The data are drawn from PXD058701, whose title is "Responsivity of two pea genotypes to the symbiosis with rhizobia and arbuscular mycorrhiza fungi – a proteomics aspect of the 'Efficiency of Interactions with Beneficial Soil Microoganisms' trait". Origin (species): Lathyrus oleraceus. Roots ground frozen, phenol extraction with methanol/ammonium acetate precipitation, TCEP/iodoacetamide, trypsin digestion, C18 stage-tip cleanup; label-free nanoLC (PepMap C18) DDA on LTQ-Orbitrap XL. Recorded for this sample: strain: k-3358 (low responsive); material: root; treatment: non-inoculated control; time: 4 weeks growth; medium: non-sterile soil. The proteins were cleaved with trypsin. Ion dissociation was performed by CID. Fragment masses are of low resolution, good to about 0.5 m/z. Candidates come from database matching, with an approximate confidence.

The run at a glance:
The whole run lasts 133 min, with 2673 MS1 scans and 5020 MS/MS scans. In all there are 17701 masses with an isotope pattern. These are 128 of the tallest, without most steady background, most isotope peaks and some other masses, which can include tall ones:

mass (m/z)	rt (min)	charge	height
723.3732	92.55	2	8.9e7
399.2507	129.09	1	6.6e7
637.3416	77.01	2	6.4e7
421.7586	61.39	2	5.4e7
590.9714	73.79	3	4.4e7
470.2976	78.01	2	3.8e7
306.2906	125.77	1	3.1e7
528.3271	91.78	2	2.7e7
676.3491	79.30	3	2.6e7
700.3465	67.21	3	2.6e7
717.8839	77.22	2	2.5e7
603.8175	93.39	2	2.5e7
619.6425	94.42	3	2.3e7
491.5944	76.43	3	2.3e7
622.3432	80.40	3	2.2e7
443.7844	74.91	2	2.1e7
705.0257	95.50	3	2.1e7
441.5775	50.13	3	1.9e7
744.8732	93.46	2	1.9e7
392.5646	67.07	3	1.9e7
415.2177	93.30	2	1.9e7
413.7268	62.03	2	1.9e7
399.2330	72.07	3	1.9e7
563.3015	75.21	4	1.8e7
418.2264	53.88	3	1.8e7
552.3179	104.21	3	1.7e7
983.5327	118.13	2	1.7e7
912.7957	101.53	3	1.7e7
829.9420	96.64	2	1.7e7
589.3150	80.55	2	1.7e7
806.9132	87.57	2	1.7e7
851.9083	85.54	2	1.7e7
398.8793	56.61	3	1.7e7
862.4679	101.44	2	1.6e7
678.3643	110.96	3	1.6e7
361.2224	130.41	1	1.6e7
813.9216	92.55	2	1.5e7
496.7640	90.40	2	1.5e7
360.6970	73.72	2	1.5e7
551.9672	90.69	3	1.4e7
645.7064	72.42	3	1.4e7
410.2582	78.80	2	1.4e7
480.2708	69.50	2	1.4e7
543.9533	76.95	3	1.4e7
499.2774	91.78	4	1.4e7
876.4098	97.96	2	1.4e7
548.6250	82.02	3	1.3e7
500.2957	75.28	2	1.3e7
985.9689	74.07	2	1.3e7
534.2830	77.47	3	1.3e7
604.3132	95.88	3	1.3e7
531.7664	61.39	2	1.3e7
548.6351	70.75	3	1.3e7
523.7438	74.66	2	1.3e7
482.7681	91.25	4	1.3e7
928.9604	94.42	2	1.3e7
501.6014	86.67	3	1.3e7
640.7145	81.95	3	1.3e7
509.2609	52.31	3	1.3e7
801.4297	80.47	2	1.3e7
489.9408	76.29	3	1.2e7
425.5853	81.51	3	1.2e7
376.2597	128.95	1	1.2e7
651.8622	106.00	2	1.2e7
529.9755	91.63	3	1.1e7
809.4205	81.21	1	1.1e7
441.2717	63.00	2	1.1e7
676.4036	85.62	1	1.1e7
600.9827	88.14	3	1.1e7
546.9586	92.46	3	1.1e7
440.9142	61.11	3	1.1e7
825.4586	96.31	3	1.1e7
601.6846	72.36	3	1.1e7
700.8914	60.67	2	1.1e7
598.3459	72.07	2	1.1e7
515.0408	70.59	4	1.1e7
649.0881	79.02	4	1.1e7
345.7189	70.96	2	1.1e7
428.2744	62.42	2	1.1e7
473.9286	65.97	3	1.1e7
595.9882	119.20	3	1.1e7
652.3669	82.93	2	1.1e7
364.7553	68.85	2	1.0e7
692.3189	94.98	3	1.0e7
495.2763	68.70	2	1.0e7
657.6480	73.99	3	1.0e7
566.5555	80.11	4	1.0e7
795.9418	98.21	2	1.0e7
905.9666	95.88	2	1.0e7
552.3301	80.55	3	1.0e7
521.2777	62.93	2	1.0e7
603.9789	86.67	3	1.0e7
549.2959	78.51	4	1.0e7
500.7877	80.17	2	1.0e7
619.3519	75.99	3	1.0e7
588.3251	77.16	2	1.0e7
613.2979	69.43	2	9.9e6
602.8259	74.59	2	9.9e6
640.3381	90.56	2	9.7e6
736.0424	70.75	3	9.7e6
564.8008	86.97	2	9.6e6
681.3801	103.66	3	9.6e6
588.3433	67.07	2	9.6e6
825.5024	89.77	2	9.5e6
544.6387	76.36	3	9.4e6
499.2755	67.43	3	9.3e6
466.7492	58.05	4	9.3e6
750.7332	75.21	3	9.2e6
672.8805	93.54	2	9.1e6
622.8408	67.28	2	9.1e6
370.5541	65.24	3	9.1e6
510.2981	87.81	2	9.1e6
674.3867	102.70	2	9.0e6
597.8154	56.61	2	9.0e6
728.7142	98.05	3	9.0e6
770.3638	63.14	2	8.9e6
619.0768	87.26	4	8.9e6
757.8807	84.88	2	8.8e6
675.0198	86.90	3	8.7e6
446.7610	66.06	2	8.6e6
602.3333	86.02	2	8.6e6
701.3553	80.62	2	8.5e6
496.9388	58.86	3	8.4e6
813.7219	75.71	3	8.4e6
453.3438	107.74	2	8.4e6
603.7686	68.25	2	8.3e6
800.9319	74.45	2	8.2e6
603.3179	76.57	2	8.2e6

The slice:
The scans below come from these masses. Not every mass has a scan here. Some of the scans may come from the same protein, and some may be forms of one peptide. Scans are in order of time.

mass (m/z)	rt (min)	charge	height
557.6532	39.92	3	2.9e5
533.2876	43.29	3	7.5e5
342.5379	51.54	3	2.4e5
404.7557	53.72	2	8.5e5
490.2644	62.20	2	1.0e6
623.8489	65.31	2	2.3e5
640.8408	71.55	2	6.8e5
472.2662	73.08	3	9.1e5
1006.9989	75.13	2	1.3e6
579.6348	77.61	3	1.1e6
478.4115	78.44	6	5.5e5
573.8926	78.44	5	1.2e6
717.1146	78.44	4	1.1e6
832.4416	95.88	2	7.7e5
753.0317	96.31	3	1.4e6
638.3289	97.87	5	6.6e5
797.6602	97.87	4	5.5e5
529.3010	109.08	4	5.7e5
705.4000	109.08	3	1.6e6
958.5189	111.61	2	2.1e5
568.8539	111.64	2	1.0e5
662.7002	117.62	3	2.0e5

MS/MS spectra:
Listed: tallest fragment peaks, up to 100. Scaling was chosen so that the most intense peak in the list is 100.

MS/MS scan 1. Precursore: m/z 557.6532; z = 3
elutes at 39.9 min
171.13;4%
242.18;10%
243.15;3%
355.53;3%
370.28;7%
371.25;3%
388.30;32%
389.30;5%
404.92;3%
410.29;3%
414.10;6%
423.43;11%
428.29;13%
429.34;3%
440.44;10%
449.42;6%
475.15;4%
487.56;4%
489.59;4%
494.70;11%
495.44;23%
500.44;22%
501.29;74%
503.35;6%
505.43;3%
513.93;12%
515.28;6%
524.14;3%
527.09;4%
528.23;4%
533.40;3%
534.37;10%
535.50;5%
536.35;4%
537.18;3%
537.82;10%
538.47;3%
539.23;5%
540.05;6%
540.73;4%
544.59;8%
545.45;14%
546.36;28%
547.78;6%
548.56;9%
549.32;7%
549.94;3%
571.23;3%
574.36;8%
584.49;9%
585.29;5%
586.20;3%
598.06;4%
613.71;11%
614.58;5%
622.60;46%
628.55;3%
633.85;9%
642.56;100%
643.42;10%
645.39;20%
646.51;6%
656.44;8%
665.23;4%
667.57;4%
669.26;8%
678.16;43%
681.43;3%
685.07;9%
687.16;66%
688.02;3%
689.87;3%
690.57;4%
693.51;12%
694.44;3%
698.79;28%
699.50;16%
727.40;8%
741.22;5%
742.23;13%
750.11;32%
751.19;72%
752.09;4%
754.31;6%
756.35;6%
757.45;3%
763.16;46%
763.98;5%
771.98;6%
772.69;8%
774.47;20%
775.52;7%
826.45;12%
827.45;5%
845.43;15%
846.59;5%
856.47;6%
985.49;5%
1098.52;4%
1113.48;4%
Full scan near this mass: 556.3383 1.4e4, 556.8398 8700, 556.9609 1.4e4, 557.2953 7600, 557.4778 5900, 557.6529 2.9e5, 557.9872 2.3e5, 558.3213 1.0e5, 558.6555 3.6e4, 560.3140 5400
First choice: LKSLNSNSKPVDQIK
Posterior probability: 90%
Fragment matches: b2 at 242.18 | y3 at 388.30 | y3 M+1 at 389.30 | y4 at 503.35 | b12++ at 642.56 | y6-H2O at 681.43 | y6 at 699.50 | b14++ at 763.16 | b8-H2O at 826.45

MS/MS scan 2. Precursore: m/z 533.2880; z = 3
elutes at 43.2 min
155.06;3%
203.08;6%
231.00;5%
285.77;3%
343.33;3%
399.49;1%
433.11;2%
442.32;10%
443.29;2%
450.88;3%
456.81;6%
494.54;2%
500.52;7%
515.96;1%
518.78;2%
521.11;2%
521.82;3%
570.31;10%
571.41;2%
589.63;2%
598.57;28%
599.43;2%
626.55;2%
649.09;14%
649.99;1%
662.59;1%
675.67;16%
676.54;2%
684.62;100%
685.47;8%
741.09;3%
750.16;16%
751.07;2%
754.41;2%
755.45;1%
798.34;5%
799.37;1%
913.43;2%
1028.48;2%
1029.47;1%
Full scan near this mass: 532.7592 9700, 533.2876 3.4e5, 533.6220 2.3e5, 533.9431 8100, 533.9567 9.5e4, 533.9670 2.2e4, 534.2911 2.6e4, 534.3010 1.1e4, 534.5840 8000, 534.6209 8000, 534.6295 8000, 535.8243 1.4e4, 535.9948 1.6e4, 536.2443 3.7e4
First choice: unidentified

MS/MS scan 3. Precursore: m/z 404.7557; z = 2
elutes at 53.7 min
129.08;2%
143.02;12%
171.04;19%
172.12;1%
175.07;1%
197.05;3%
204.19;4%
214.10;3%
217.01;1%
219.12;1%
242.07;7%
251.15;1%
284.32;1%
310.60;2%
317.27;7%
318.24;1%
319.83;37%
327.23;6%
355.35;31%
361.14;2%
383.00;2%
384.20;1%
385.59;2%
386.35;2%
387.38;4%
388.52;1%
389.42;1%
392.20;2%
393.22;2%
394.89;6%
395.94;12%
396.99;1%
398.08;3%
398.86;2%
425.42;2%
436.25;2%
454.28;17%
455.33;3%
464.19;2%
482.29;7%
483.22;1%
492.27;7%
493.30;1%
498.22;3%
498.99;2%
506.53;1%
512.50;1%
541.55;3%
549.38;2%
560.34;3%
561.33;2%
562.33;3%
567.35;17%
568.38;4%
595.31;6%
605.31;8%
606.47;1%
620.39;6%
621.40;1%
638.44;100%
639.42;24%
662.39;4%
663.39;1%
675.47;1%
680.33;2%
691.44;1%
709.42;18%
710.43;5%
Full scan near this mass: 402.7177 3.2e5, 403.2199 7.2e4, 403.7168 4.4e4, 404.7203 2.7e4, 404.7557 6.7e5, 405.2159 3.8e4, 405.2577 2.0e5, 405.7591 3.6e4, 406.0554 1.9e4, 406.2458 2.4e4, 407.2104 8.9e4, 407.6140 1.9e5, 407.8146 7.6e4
First choice: QILHGLK
Posterior probability: 98%
Protein: mitogen-activated protein kinase kinase kinase (KIW84_053930, A0A9D5AGV6)
Fragment matches: a2 at 214.10 | b2 at 242.07 | y3 at 317.27 | a3 at 327.23 | b3 at 355.35 | precursor-H2O++ at 395.94 | y4-H2O at 436.25 | y4 at 454.28 | y4 M+1 at 455.33 | b4 at 492.27 | b4 M+1 at 493.30 | y5 at 567.35 | y5 M+1 at 568.38 | b6 at 662.39

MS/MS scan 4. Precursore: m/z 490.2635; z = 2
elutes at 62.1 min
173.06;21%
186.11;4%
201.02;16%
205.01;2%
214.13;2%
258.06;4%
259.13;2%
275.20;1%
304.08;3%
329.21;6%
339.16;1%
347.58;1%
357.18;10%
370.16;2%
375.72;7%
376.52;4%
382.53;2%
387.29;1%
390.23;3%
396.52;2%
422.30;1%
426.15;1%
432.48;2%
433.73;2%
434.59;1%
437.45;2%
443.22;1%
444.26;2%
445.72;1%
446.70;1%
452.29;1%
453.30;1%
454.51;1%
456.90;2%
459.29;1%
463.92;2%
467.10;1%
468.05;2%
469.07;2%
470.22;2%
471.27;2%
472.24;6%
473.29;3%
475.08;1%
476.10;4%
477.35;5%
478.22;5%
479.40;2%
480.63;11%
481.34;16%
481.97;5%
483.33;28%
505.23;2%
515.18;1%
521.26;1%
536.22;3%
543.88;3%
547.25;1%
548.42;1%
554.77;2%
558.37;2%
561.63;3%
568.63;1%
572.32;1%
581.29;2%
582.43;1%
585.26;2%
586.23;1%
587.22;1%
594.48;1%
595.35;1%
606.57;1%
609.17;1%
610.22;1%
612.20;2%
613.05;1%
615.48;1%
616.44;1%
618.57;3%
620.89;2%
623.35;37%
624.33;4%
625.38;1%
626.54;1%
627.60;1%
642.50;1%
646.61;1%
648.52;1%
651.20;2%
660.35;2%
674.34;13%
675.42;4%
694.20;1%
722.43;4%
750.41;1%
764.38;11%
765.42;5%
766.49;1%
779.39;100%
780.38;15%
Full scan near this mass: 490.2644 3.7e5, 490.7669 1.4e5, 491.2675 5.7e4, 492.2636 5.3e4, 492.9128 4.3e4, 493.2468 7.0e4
First choice: SIGVSNFGAK
Posterior probability: 99%
Protein: NADP-dependent oxidoreductase domain-containing protein (KIW84_074150, A0A9D4VRG1)
Fragment matches: a2 at 173.06 | b2 at 201.02 | a4 at 329.21 | b4 at 357.18 | y8++ at 390.23 | precursor-H2O++ at 481.34 | y5 at 536.22 | y6 at 623.35 | y6 M+1 at 624.33 | y7 at 722.43 | y8 at 779.39 | y8 M+1 at 780.38

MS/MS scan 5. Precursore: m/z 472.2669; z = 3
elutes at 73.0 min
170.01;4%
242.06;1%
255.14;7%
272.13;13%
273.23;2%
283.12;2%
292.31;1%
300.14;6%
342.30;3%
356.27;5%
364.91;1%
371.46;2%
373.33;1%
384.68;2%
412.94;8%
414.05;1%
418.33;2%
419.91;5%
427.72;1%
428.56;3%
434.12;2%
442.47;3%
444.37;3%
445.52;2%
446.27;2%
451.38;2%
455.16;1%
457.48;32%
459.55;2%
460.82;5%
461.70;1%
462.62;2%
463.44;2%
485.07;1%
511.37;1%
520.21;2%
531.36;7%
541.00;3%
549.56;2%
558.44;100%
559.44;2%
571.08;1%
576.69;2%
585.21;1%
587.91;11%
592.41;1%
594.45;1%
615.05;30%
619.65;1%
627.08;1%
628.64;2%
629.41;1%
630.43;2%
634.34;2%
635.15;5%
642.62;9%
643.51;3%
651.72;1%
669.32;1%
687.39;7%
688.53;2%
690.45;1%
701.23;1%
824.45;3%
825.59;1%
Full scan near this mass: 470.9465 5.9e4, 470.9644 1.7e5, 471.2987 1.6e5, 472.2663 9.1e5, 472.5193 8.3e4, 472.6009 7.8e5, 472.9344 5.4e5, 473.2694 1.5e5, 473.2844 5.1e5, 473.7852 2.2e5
First choice: WIYQHGVTAIVK
Posterior probability: 99%
Protein: NADP-dependent oxidoreductase domain-containing protein (KIW84_074150, A0A9D4VRG1)
Fragment matches: a2 at 272.13 | b2 at 300.14 | y3-NH3 at 342.30 | y8++ at 412.94 | y5 at 531.36 | y10++ at 558.44 | y11++ at 615.05 | b11++ at 635.15 | y7 at 687.39 | y7 M+1 at 688.53 | y8 at 824.45 | y8 M+1 at 825.59

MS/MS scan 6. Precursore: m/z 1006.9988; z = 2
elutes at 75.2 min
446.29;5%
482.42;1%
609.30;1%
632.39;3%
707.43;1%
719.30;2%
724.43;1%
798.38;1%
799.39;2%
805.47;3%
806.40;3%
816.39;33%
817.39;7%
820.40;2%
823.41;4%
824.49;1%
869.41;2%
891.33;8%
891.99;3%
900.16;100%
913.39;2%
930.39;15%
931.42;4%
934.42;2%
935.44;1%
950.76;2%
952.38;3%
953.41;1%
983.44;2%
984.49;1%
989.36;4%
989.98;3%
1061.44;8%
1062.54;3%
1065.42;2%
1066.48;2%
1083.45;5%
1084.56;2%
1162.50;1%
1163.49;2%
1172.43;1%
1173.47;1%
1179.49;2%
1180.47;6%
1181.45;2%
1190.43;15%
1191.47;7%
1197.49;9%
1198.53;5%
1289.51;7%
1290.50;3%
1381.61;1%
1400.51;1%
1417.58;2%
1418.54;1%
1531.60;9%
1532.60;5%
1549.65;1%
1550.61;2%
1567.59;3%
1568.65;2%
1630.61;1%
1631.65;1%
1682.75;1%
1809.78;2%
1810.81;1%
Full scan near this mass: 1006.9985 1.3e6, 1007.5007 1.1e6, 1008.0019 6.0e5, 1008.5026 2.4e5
First choice: ITPAVNQVEMNPSWNQGK
Posterior probability: 99%
Protein: NADP-dependent oxidoreductase domain-containing protein (KIW84_074150, A0A9D4VRG1)
Fragment matches: y4 at 446.29 | y5 at 632.39 | y6 at 719.30 | y7-NH3 at 799.39 | b8-H2O at 805.47 | y7 at 816.39 | y7 M+1 at 817.39 | b8 at 823.41 | b8 M+1 at 824.49 | y16-H2O++ or y16-NH3++ at 891.33 | y16++ at 900.16 | y8 at 930.39 | y8 M+1 at 931.42 | b9-H2O at 934.42 | b9 at 952.38 | b9 M+1 at 953.41 | y9 at 1061.44 | y9 M+1 at 1062.54 | b10-H2O at 1065.42 | b10 at 1083.45 | b10 M+1 at 1084.56 | b11-NH3 at 1180.47 | b11-NH3 M+1 at 1181.45 | y10 at 1190.43 | y10 M+1 at 1191.47 | b11 at 1197.49 | b11 M+1 at 1198.53 | y11 at 1289.51 | y11 M+1 at 1290.50 | b13 at 1381.61 | y12 at 1417.58 | y12 M+1 at 1418.54 | y13 at 1531.60 | y13 M+1 at 1532.60 | b14 at 1567.59 | b14 M+1 at 1568.65 | b16 at 1809.78 | b16 M+1 at 1810.81

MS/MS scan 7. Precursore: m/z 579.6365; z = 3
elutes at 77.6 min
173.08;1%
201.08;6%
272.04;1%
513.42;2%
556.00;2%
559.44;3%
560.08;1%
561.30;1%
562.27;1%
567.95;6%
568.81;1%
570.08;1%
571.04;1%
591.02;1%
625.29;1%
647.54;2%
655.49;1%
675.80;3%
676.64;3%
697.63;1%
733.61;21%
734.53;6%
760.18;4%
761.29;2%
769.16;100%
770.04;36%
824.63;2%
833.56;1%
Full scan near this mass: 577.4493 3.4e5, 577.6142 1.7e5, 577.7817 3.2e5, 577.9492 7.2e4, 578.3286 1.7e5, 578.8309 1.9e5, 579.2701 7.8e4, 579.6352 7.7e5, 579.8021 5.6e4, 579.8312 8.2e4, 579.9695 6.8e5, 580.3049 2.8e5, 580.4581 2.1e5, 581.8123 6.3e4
First choice: AEANGLAGVSKLPYSMK at M+1
Posterior probability: 45%
Fragment matches: b2 at 201.08 | y13++ at 675.80

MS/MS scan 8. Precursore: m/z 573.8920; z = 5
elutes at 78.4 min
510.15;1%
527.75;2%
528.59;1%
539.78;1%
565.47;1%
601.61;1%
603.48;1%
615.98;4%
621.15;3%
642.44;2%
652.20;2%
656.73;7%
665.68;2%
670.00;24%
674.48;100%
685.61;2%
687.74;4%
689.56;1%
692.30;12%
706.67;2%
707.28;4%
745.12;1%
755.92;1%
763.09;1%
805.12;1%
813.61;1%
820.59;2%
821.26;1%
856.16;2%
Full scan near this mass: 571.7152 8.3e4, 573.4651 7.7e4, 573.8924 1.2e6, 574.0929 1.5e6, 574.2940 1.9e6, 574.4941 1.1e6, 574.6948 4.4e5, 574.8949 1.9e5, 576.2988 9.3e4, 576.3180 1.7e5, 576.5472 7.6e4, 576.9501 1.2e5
First choice: TAAYGHFGRDDADFTWEVVKPLKGGK
Posterior probability: 90%
Protein: S-adenosylmethionine synthase (SAMS-2, Q76KV5)
Fragment matches: y11++ at 621.15 | y18+++ at 687.74

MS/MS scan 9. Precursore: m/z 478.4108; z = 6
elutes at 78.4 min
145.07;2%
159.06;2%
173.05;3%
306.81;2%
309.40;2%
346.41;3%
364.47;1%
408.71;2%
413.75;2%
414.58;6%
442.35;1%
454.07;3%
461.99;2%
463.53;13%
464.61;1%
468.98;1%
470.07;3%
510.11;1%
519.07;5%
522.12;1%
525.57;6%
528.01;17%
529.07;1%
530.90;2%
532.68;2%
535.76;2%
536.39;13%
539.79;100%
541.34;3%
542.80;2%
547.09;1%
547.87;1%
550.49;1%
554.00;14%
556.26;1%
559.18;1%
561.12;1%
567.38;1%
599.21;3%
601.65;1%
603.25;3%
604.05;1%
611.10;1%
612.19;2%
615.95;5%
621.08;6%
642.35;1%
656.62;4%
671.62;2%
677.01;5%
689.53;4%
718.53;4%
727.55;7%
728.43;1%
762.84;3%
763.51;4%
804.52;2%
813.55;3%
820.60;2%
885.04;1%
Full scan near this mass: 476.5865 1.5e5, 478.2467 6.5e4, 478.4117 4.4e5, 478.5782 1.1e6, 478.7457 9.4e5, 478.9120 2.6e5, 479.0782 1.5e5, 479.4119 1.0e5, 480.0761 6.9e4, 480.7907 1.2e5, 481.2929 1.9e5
First choice: TAAYGHFGRDDADFTWEVVKPLKGGK
Posterior probability: 99%
Protein: S-adenosylmethionine synthase (SAMS-2, Q76KV5)
Fragment matches: a2 at 145.07 | b2 at 173.05 | y8++ at 413.75 | y9++ at 463.53 | y10++ at 528.01 | y6 at 599.21 | y11++ at 621.08 | b13++ at 689.53 | y7 at 727.55 | y7 M+1 at 728.43 | b14++ at 762.84 | b15++ at 813.55

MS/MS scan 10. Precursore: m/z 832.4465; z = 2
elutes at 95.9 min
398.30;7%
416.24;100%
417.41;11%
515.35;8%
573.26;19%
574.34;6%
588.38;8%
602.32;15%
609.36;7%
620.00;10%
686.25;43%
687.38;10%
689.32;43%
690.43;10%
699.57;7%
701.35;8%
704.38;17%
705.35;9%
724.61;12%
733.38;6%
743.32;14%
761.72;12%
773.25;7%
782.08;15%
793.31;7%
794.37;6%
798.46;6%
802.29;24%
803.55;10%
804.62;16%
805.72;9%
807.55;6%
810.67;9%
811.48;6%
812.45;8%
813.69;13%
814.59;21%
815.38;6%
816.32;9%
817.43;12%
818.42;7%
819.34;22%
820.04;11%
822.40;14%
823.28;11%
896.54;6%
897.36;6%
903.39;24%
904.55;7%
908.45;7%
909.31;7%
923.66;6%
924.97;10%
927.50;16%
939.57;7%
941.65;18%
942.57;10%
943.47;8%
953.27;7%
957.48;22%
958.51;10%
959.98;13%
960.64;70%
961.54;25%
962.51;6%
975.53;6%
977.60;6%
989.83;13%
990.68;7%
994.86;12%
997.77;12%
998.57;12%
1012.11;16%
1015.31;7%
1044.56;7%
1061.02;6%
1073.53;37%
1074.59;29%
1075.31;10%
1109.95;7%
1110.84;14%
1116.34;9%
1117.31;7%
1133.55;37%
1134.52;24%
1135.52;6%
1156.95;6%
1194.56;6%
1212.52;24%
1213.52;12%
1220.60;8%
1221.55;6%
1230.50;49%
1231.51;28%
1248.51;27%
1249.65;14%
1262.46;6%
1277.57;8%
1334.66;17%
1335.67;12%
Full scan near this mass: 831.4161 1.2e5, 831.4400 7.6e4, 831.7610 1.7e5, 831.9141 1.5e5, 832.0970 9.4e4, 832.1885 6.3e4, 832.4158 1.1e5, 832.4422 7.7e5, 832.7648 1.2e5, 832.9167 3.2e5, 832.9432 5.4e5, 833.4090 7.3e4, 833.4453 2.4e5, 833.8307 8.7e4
First choice: TPMGGFLGTLSSVPATK
Posterior probability: 90%
Protein: Aspartate transaminase aat1 (KIW84_020062, A0A9D4Y404)
Fragment matches: y4-H2O at 398.30 | y4 at 416.24 | y4 M+1 at 417.41 | y5 at 515.35 | b6-H2O at 573.26 | b6-H2O M+1 at 574.34 | y6 at 602.32 | b7-H2O at 686.25 | b7-H2O M+1 at 687.38 | y7 at 689.32 | y7 M+1 at 690.43 | b7 at 704.38 | b7 M+1 at 705.35 | b8-H2O at 743.32 | y16++ at 782.08 | y8 at 802.29 | y9 at 903.39 | y9 M+1 at 904.55 | b10-H2O at 957.48 | b10-H2O M+1 at 958.51 | y10 at 960.64 | y10 M+1 at 961.54 | b10 at 975.53 | b11-H2O at 1044.56 | y11 at 1073.53 | y11 M+1 at 1074.59 | y12 at 1220.60 | y12 M+1 at 1221.55 | b13-H2O at 1230.50 | b13-H2O M+1 at 1231.51 | b13 at 1248.51 | b13 M+1 at 1249.65 | y13 at 1277.57 | y14 at 1334.66 | y14 M+1 at 1335.67

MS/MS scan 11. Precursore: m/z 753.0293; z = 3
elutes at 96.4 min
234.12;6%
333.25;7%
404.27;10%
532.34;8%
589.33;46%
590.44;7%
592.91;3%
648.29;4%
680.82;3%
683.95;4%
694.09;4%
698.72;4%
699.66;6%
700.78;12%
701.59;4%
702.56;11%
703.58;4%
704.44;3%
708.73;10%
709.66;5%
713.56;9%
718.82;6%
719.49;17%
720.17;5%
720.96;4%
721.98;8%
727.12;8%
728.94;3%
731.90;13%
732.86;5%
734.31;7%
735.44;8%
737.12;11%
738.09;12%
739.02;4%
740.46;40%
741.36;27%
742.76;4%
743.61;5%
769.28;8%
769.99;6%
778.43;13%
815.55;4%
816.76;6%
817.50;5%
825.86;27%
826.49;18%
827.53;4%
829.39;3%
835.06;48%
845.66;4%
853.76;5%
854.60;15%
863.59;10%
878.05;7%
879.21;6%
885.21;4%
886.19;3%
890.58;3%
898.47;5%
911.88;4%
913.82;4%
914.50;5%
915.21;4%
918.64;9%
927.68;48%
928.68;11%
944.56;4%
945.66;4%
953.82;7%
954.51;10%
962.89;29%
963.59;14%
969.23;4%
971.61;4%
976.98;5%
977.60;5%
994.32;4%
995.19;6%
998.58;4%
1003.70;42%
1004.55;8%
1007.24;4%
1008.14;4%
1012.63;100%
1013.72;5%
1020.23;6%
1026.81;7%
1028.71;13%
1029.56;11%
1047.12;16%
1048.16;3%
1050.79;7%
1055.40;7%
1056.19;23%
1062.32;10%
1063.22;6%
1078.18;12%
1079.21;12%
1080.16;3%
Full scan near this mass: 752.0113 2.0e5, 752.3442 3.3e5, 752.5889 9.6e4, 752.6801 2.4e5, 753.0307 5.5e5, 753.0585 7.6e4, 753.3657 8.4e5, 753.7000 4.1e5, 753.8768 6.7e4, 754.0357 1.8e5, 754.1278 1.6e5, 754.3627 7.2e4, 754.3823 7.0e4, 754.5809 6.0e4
First choice: HFDTASFYNTEELLGQAVSK
Posterior probability: 98%
Protein: NADP-dependent oxidoreductase domain-containing protein (KIW84_074150, A0A9D4VRG1)
Fragment matches: y2 at 234.12 | y3 at 333.25 | y4 at 404.27 | y5 at 532.34 | y6 at 589.33 | y6 M+1 at 590.44 | y7 at 702.56 | y7 M+1 at 703.58 | b13-H2O++ at 769.28 | b13++ or a7 at 778.43 | y8 at 815.55 | b14-H2O++ at 825.86 | b14++ at 835.06 | b15-H2O++ at 854.60 | b15++ at 863.59 | b16-H2O++ at 918.64 | b16++ at 927.68 | y9 at 944.56 | b17++ at 962.89 | b18-H2O++ at 1003.70 | b18++ at 1012.63 | b19-H2O++ at 1047.12 | b19++ at 1056.19

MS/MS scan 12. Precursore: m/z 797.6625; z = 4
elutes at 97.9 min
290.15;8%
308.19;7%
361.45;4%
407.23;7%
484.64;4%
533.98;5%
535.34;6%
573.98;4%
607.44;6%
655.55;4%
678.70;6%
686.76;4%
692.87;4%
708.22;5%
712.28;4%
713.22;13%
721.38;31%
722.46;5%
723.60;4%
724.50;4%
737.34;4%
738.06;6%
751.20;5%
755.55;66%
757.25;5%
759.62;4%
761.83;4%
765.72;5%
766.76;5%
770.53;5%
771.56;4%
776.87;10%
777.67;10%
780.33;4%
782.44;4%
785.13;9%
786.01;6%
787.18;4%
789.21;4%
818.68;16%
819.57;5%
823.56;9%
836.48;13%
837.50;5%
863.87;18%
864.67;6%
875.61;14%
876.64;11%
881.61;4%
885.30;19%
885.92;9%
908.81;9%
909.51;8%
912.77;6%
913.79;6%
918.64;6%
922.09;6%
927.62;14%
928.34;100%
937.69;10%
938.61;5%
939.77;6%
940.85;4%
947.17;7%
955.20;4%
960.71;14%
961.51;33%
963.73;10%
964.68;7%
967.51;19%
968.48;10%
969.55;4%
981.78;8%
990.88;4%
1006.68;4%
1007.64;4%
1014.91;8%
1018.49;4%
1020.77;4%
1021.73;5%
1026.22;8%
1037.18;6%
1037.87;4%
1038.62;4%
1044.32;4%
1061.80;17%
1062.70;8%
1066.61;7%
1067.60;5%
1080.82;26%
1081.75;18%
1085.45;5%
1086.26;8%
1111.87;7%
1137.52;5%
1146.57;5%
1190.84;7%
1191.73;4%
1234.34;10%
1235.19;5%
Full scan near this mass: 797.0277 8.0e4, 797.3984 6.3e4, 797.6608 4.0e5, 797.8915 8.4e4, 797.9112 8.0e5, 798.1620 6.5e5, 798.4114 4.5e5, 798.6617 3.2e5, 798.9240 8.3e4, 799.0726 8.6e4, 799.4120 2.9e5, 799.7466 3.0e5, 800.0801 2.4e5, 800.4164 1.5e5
First choice: GIHVGAWSPLGAYKDPWGSAAVMDNPILHK
Posterior probability: 99%
Protein: NADP-dependent oxidoreductase domain-containing protein (KIW84_074150, A0A9D4VRG1)
Fragment matches: b3 at 308.19 | b4 at 407.23 | b6 at 535.34 | y5 at 607.44 | y6 or b7 at 721.38 | b15++ at 776.87 | y15++ at 818.68 | y7 at 836.48 | y7 M+1 at 837.50 | y24+++ at 885.30 | b17-H2O++ at 909.51 | y8 at 967.51 | y8 M+1 at 968.48 | b19-H2O++ at 981.78 | b10 at 1018.49 | b20++ at 1026.22 | b21++ at 1061.80 | y9 at 1066.61 | y9 M+1 at 1067.60 | y10 at 1137.52 | b12 at 1146.57 | y23++ or b24++ at 1234.34

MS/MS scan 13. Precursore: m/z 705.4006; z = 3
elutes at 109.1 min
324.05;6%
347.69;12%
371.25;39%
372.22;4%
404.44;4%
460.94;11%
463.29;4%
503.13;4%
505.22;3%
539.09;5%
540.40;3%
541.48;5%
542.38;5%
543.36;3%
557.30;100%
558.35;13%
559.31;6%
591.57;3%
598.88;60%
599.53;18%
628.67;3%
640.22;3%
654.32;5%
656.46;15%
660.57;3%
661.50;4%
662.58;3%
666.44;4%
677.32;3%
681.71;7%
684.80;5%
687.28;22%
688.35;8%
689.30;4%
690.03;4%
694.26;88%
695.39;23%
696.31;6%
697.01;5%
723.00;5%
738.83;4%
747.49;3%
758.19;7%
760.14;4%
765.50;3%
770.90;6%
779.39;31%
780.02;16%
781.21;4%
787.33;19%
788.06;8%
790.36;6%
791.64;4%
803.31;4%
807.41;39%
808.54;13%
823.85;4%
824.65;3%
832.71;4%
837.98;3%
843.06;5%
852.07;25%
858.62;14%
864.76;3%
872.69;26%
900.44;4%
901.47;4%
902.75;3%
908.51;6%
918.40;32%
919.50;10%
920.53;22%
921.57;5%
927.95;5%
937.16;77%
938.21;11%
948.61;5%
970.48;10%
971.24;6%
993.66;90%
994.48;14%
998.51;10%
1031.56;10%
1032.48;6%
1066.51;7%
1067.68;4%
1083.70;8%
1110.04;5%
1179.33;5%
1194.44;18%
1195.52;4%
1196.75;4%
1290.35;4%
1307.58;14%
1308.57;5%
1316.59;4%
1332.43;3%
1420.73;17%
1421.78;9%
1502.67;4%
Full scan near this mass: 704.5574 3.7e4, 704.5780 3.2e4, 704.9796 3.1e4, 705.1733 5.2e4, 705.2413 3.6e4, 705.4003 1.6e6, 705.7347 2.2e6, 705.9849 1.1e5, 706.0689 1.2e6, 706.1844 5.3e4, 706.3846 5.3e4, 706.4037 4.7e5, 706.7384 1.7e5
First choice: KLGLEYVDLYLIHWPVR
Posterior probability: 99%
Protein: NADP-dependent oxidoreductase domain-containing protein (KIW84_074150, A0A9D4VRG1)
Fragment matches: y5++ at 347.69 | y3 at 371.25 | y3 M+1 at 372.22 | y7++ at 460.94 | y4 at 557.30 | y4 M+1 at 558.35 | y9++ at 598.88 | b11++ at 654.32 | y10++ at 656.46 | y5-NH3 at 677.32 | b6-NH3 at 687.28 | b6-NH3 M+1 at 688.35 | y5 at 694.26 | y5 M+1 at 695.39 | b13++ at 779.39 | y12++ at 787.33 | y6-NH3 at 790.36 | b7 at 803.31 | y6 at 807.41 | y6 M+1 at 808.54 | y13++ at 852.07 | b14++ at 872.69 | y14++ at 908.51 | b8 at 918.40 | b8 M+1 at 919.50 | y7 at 920.53 | y7 M+1 at 921.57 | y15++ at 937.16 | b16++ at 970.48 | y16++ at 993.66 | b9 at 1031.56 | b9 M+1 at 1032.48 | y8 at 1083.70 | b10 at 1194.44 | b10 M+1 at 1195.52 | y9 at 1196.75 | b11 at 1307.58 | b11 M+1 at 1308.57 | b12 at 1420.73 | b12 M+1 at 1421.78

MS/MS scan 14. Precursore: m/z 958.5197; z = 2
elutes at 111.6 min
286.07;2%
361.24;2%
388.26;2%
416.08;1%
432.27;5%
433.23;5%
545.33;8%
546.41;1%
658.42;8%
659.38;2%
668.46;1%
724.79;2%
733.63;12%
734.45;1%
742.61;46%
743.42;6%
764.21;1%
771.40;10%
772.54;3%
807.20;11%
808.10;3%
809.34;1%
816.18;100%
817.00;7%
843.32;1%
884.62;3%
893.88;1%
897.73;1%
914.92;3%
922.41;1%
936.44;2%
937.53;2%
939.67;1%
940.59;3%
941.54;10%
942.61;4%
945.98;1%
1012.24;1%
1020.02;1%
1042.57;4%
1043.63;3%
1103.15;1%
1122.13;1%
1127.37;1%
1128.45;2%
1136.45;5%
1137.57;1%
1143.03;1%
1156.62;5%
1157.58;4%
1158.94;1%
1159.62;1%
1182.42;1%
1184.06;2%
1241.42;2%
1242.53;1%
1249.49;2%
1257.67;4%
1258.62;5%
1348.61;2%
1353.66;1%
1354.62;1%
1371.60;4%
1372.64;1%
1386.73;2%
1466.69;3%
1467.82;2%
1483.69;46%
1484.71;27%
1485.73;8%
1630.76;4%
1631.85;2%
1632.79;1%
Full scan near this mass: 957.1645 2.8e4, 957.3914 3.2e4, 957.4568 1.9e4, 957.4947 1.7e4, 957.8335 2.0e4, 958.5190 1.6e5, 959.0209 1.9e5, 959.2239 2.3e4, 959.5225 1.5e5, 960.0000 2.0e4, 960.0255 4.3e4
First choice: no confident match

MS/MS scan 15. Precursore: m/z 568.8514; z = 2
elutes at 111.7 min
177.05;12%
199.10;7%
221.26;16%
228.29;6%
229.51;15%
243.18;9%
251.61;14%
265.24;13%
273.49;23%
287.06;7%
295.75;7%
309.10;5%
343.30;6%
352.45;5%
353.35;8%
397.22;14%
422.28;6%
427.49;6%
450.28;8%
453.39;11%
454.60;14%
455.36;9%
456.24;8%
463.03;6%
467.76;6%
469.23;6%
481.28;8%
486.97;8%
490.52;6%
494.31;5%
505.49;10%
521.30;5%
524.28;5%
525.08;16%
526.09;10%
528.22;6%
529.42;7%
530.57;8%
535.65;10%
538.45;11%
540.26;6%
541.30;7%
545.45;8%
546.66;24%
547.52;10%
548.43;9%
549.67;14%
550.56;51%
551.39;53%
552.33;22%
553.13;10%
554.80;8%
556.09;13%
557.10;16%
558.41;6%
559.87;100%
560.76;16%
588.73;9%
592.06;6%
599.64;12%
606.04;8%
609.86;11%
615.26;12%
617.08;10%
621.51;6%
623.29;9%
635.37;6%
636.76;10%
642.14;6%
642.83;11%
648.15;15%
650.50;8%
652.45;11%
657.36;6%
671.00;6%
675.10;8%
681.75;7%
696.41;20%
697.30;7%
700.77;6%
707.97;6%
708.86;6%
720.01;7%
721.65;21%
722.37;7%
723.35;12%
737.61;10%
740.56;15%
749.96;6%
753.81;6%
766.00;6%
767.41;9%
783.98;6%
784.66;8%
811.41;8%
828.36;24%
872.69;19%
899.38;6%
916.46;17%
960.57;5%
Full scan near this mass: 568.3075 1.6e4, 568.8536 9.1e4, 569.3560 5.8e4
First choice: none found

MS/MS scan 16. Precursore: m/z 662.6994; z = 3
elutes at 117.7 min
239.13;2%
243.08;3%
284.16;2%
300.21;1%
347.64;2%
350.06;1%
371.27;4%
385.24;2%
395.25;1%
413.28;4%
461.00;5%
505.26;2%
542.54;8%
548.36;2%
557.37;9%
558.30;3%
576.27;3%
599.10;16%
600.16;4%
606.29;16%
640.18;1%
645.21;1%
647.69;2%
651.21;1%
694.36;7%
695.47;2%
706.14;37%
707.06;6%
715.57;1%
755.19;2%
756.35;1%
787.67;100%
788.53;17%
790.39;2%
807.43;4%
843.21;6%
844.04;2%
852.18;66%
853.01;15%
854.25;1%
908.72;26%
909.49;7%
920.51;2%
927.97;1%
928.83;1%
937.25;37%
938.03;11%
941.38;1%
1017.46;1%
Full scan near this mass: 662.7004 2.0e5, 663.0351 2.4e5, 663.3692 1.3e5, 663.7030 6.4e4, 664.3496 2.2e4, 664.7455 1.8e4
Compared with scan 13, this peptide measures about 128.10 Da lighter. The peaks in common include scan 13's y5, y6, y7++, y9++, y12++, y13++, y14++ and y15++.
First choice: LGLEYVDLYLIHWPVR
Posterior probability: 99%
Protein: NADP-dependent oxidoreductase domain-containing protein (KIW84_074150, A0A9D4VRG1)
Fragment matches: y3 at 371.27 | b4 at 413.28 | y7++ at 461.00 | y8++ at 542.54 | y4 at 557.37 | b5 at 576.27 | y9++ at 599.10 | y14+++ at 606.29 | y5 at 694.36 | y5 M+1 at 695.47 | y11++ at 706.14 | y12++ at 787.67 | y6 at 807.43 | y13++ at 852.18 | y14++ at 908.72 | y15++ at 937.25

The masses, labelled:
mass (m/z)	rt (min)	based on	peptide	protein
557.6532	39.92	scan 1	LKSLNSNSKPVDQIK	-
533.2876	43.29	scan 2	unknown	-
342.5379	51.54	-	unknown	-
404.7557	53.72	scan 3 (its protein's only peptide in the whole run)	QILHGLK	mitogen-activated protein kinase kinase kinase (A0A9D5AGV6) (rests on one peptide)
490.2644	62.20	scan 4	SIGVSNFGAK	NADP-dependent oxidoreductase domain-containing protein (A0A9D4VRG1)
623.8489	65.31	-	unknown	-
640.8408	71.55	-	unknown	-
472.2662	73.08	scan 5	WIYQHGVTAIVK	NADP-dependent oxidoreductase domain-containing protein (A0A9D4VRG1)
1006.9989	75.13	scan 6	ITPAVNQVEMNPSWNQGK	NADP-dependent oxidoreductase domain-containing protein (A0A9D4VRG1)
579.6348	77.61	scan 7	AEANGLAGVSKLPYSMK at M+1 (only a guess)	-
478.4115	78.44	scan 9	TAAYGHFGRDDADFTWEVVKPLKGGK	SAMS-2
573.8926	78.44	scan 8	TAAYGHFGRDDADFTWEVVKPLKGGK	SAMS-2
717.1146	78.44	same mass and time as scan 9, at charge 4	TAAYGHFGRDDADFTWEVVKPLKGGK	SAMS-2
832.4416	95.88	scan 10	TPMGGFLGTLSSVPATK	Aspartate transaminase aat1 (A0A9D4Y404)
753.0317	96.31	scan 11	HFDTASFYNTEELLGQAVSK	NADP-dependent oxidoreductase domain-containing protein (A0A9D4VRG1)
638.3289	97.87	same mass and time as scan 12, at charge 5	GIHVGAWSPLGAYKDPWGSAAVMDNPILHK	NADP-dependent oxidoreductase domain-containing protein (A0A9D4VRG1)
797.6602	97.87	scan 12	GIHVGAWSPLGAYKDPWGSAAVMDNPILHK	NADP-dependent oxidoreductase domain-containing protein (A0A9D4VRG1)
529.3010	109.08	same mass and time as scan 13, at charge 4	KLGLEYVDLYLIHWPVR	NADP-dependent oxidoreductase domain-containing protein (A0A9D4VRG1)
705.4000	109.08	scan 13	KLGLEYVDLYLIHWPVR	NADP-dependent oxidoreductase domain-containing protein (A0A9D4VRG1)
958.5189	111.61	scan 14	unknown	-
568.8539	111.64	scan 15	unknown	-
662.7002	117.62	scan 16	LGLEYVDLYLIHWPVR	NADP-dependent oxidoreductase domain-containing protein (A0A9D4VRG1)

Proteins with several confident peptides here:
- Scans 4, 5, 6, 11, 12, 13 and 16: 7 peptides of NADP-dependent oxidoreductase domain-containing protein (KIW84_074150, A0A9D4VRG1). These scans cover residues 43-62, 101-117, 155-164, 175-192, 201-230 and 246-257 of its 315 residues.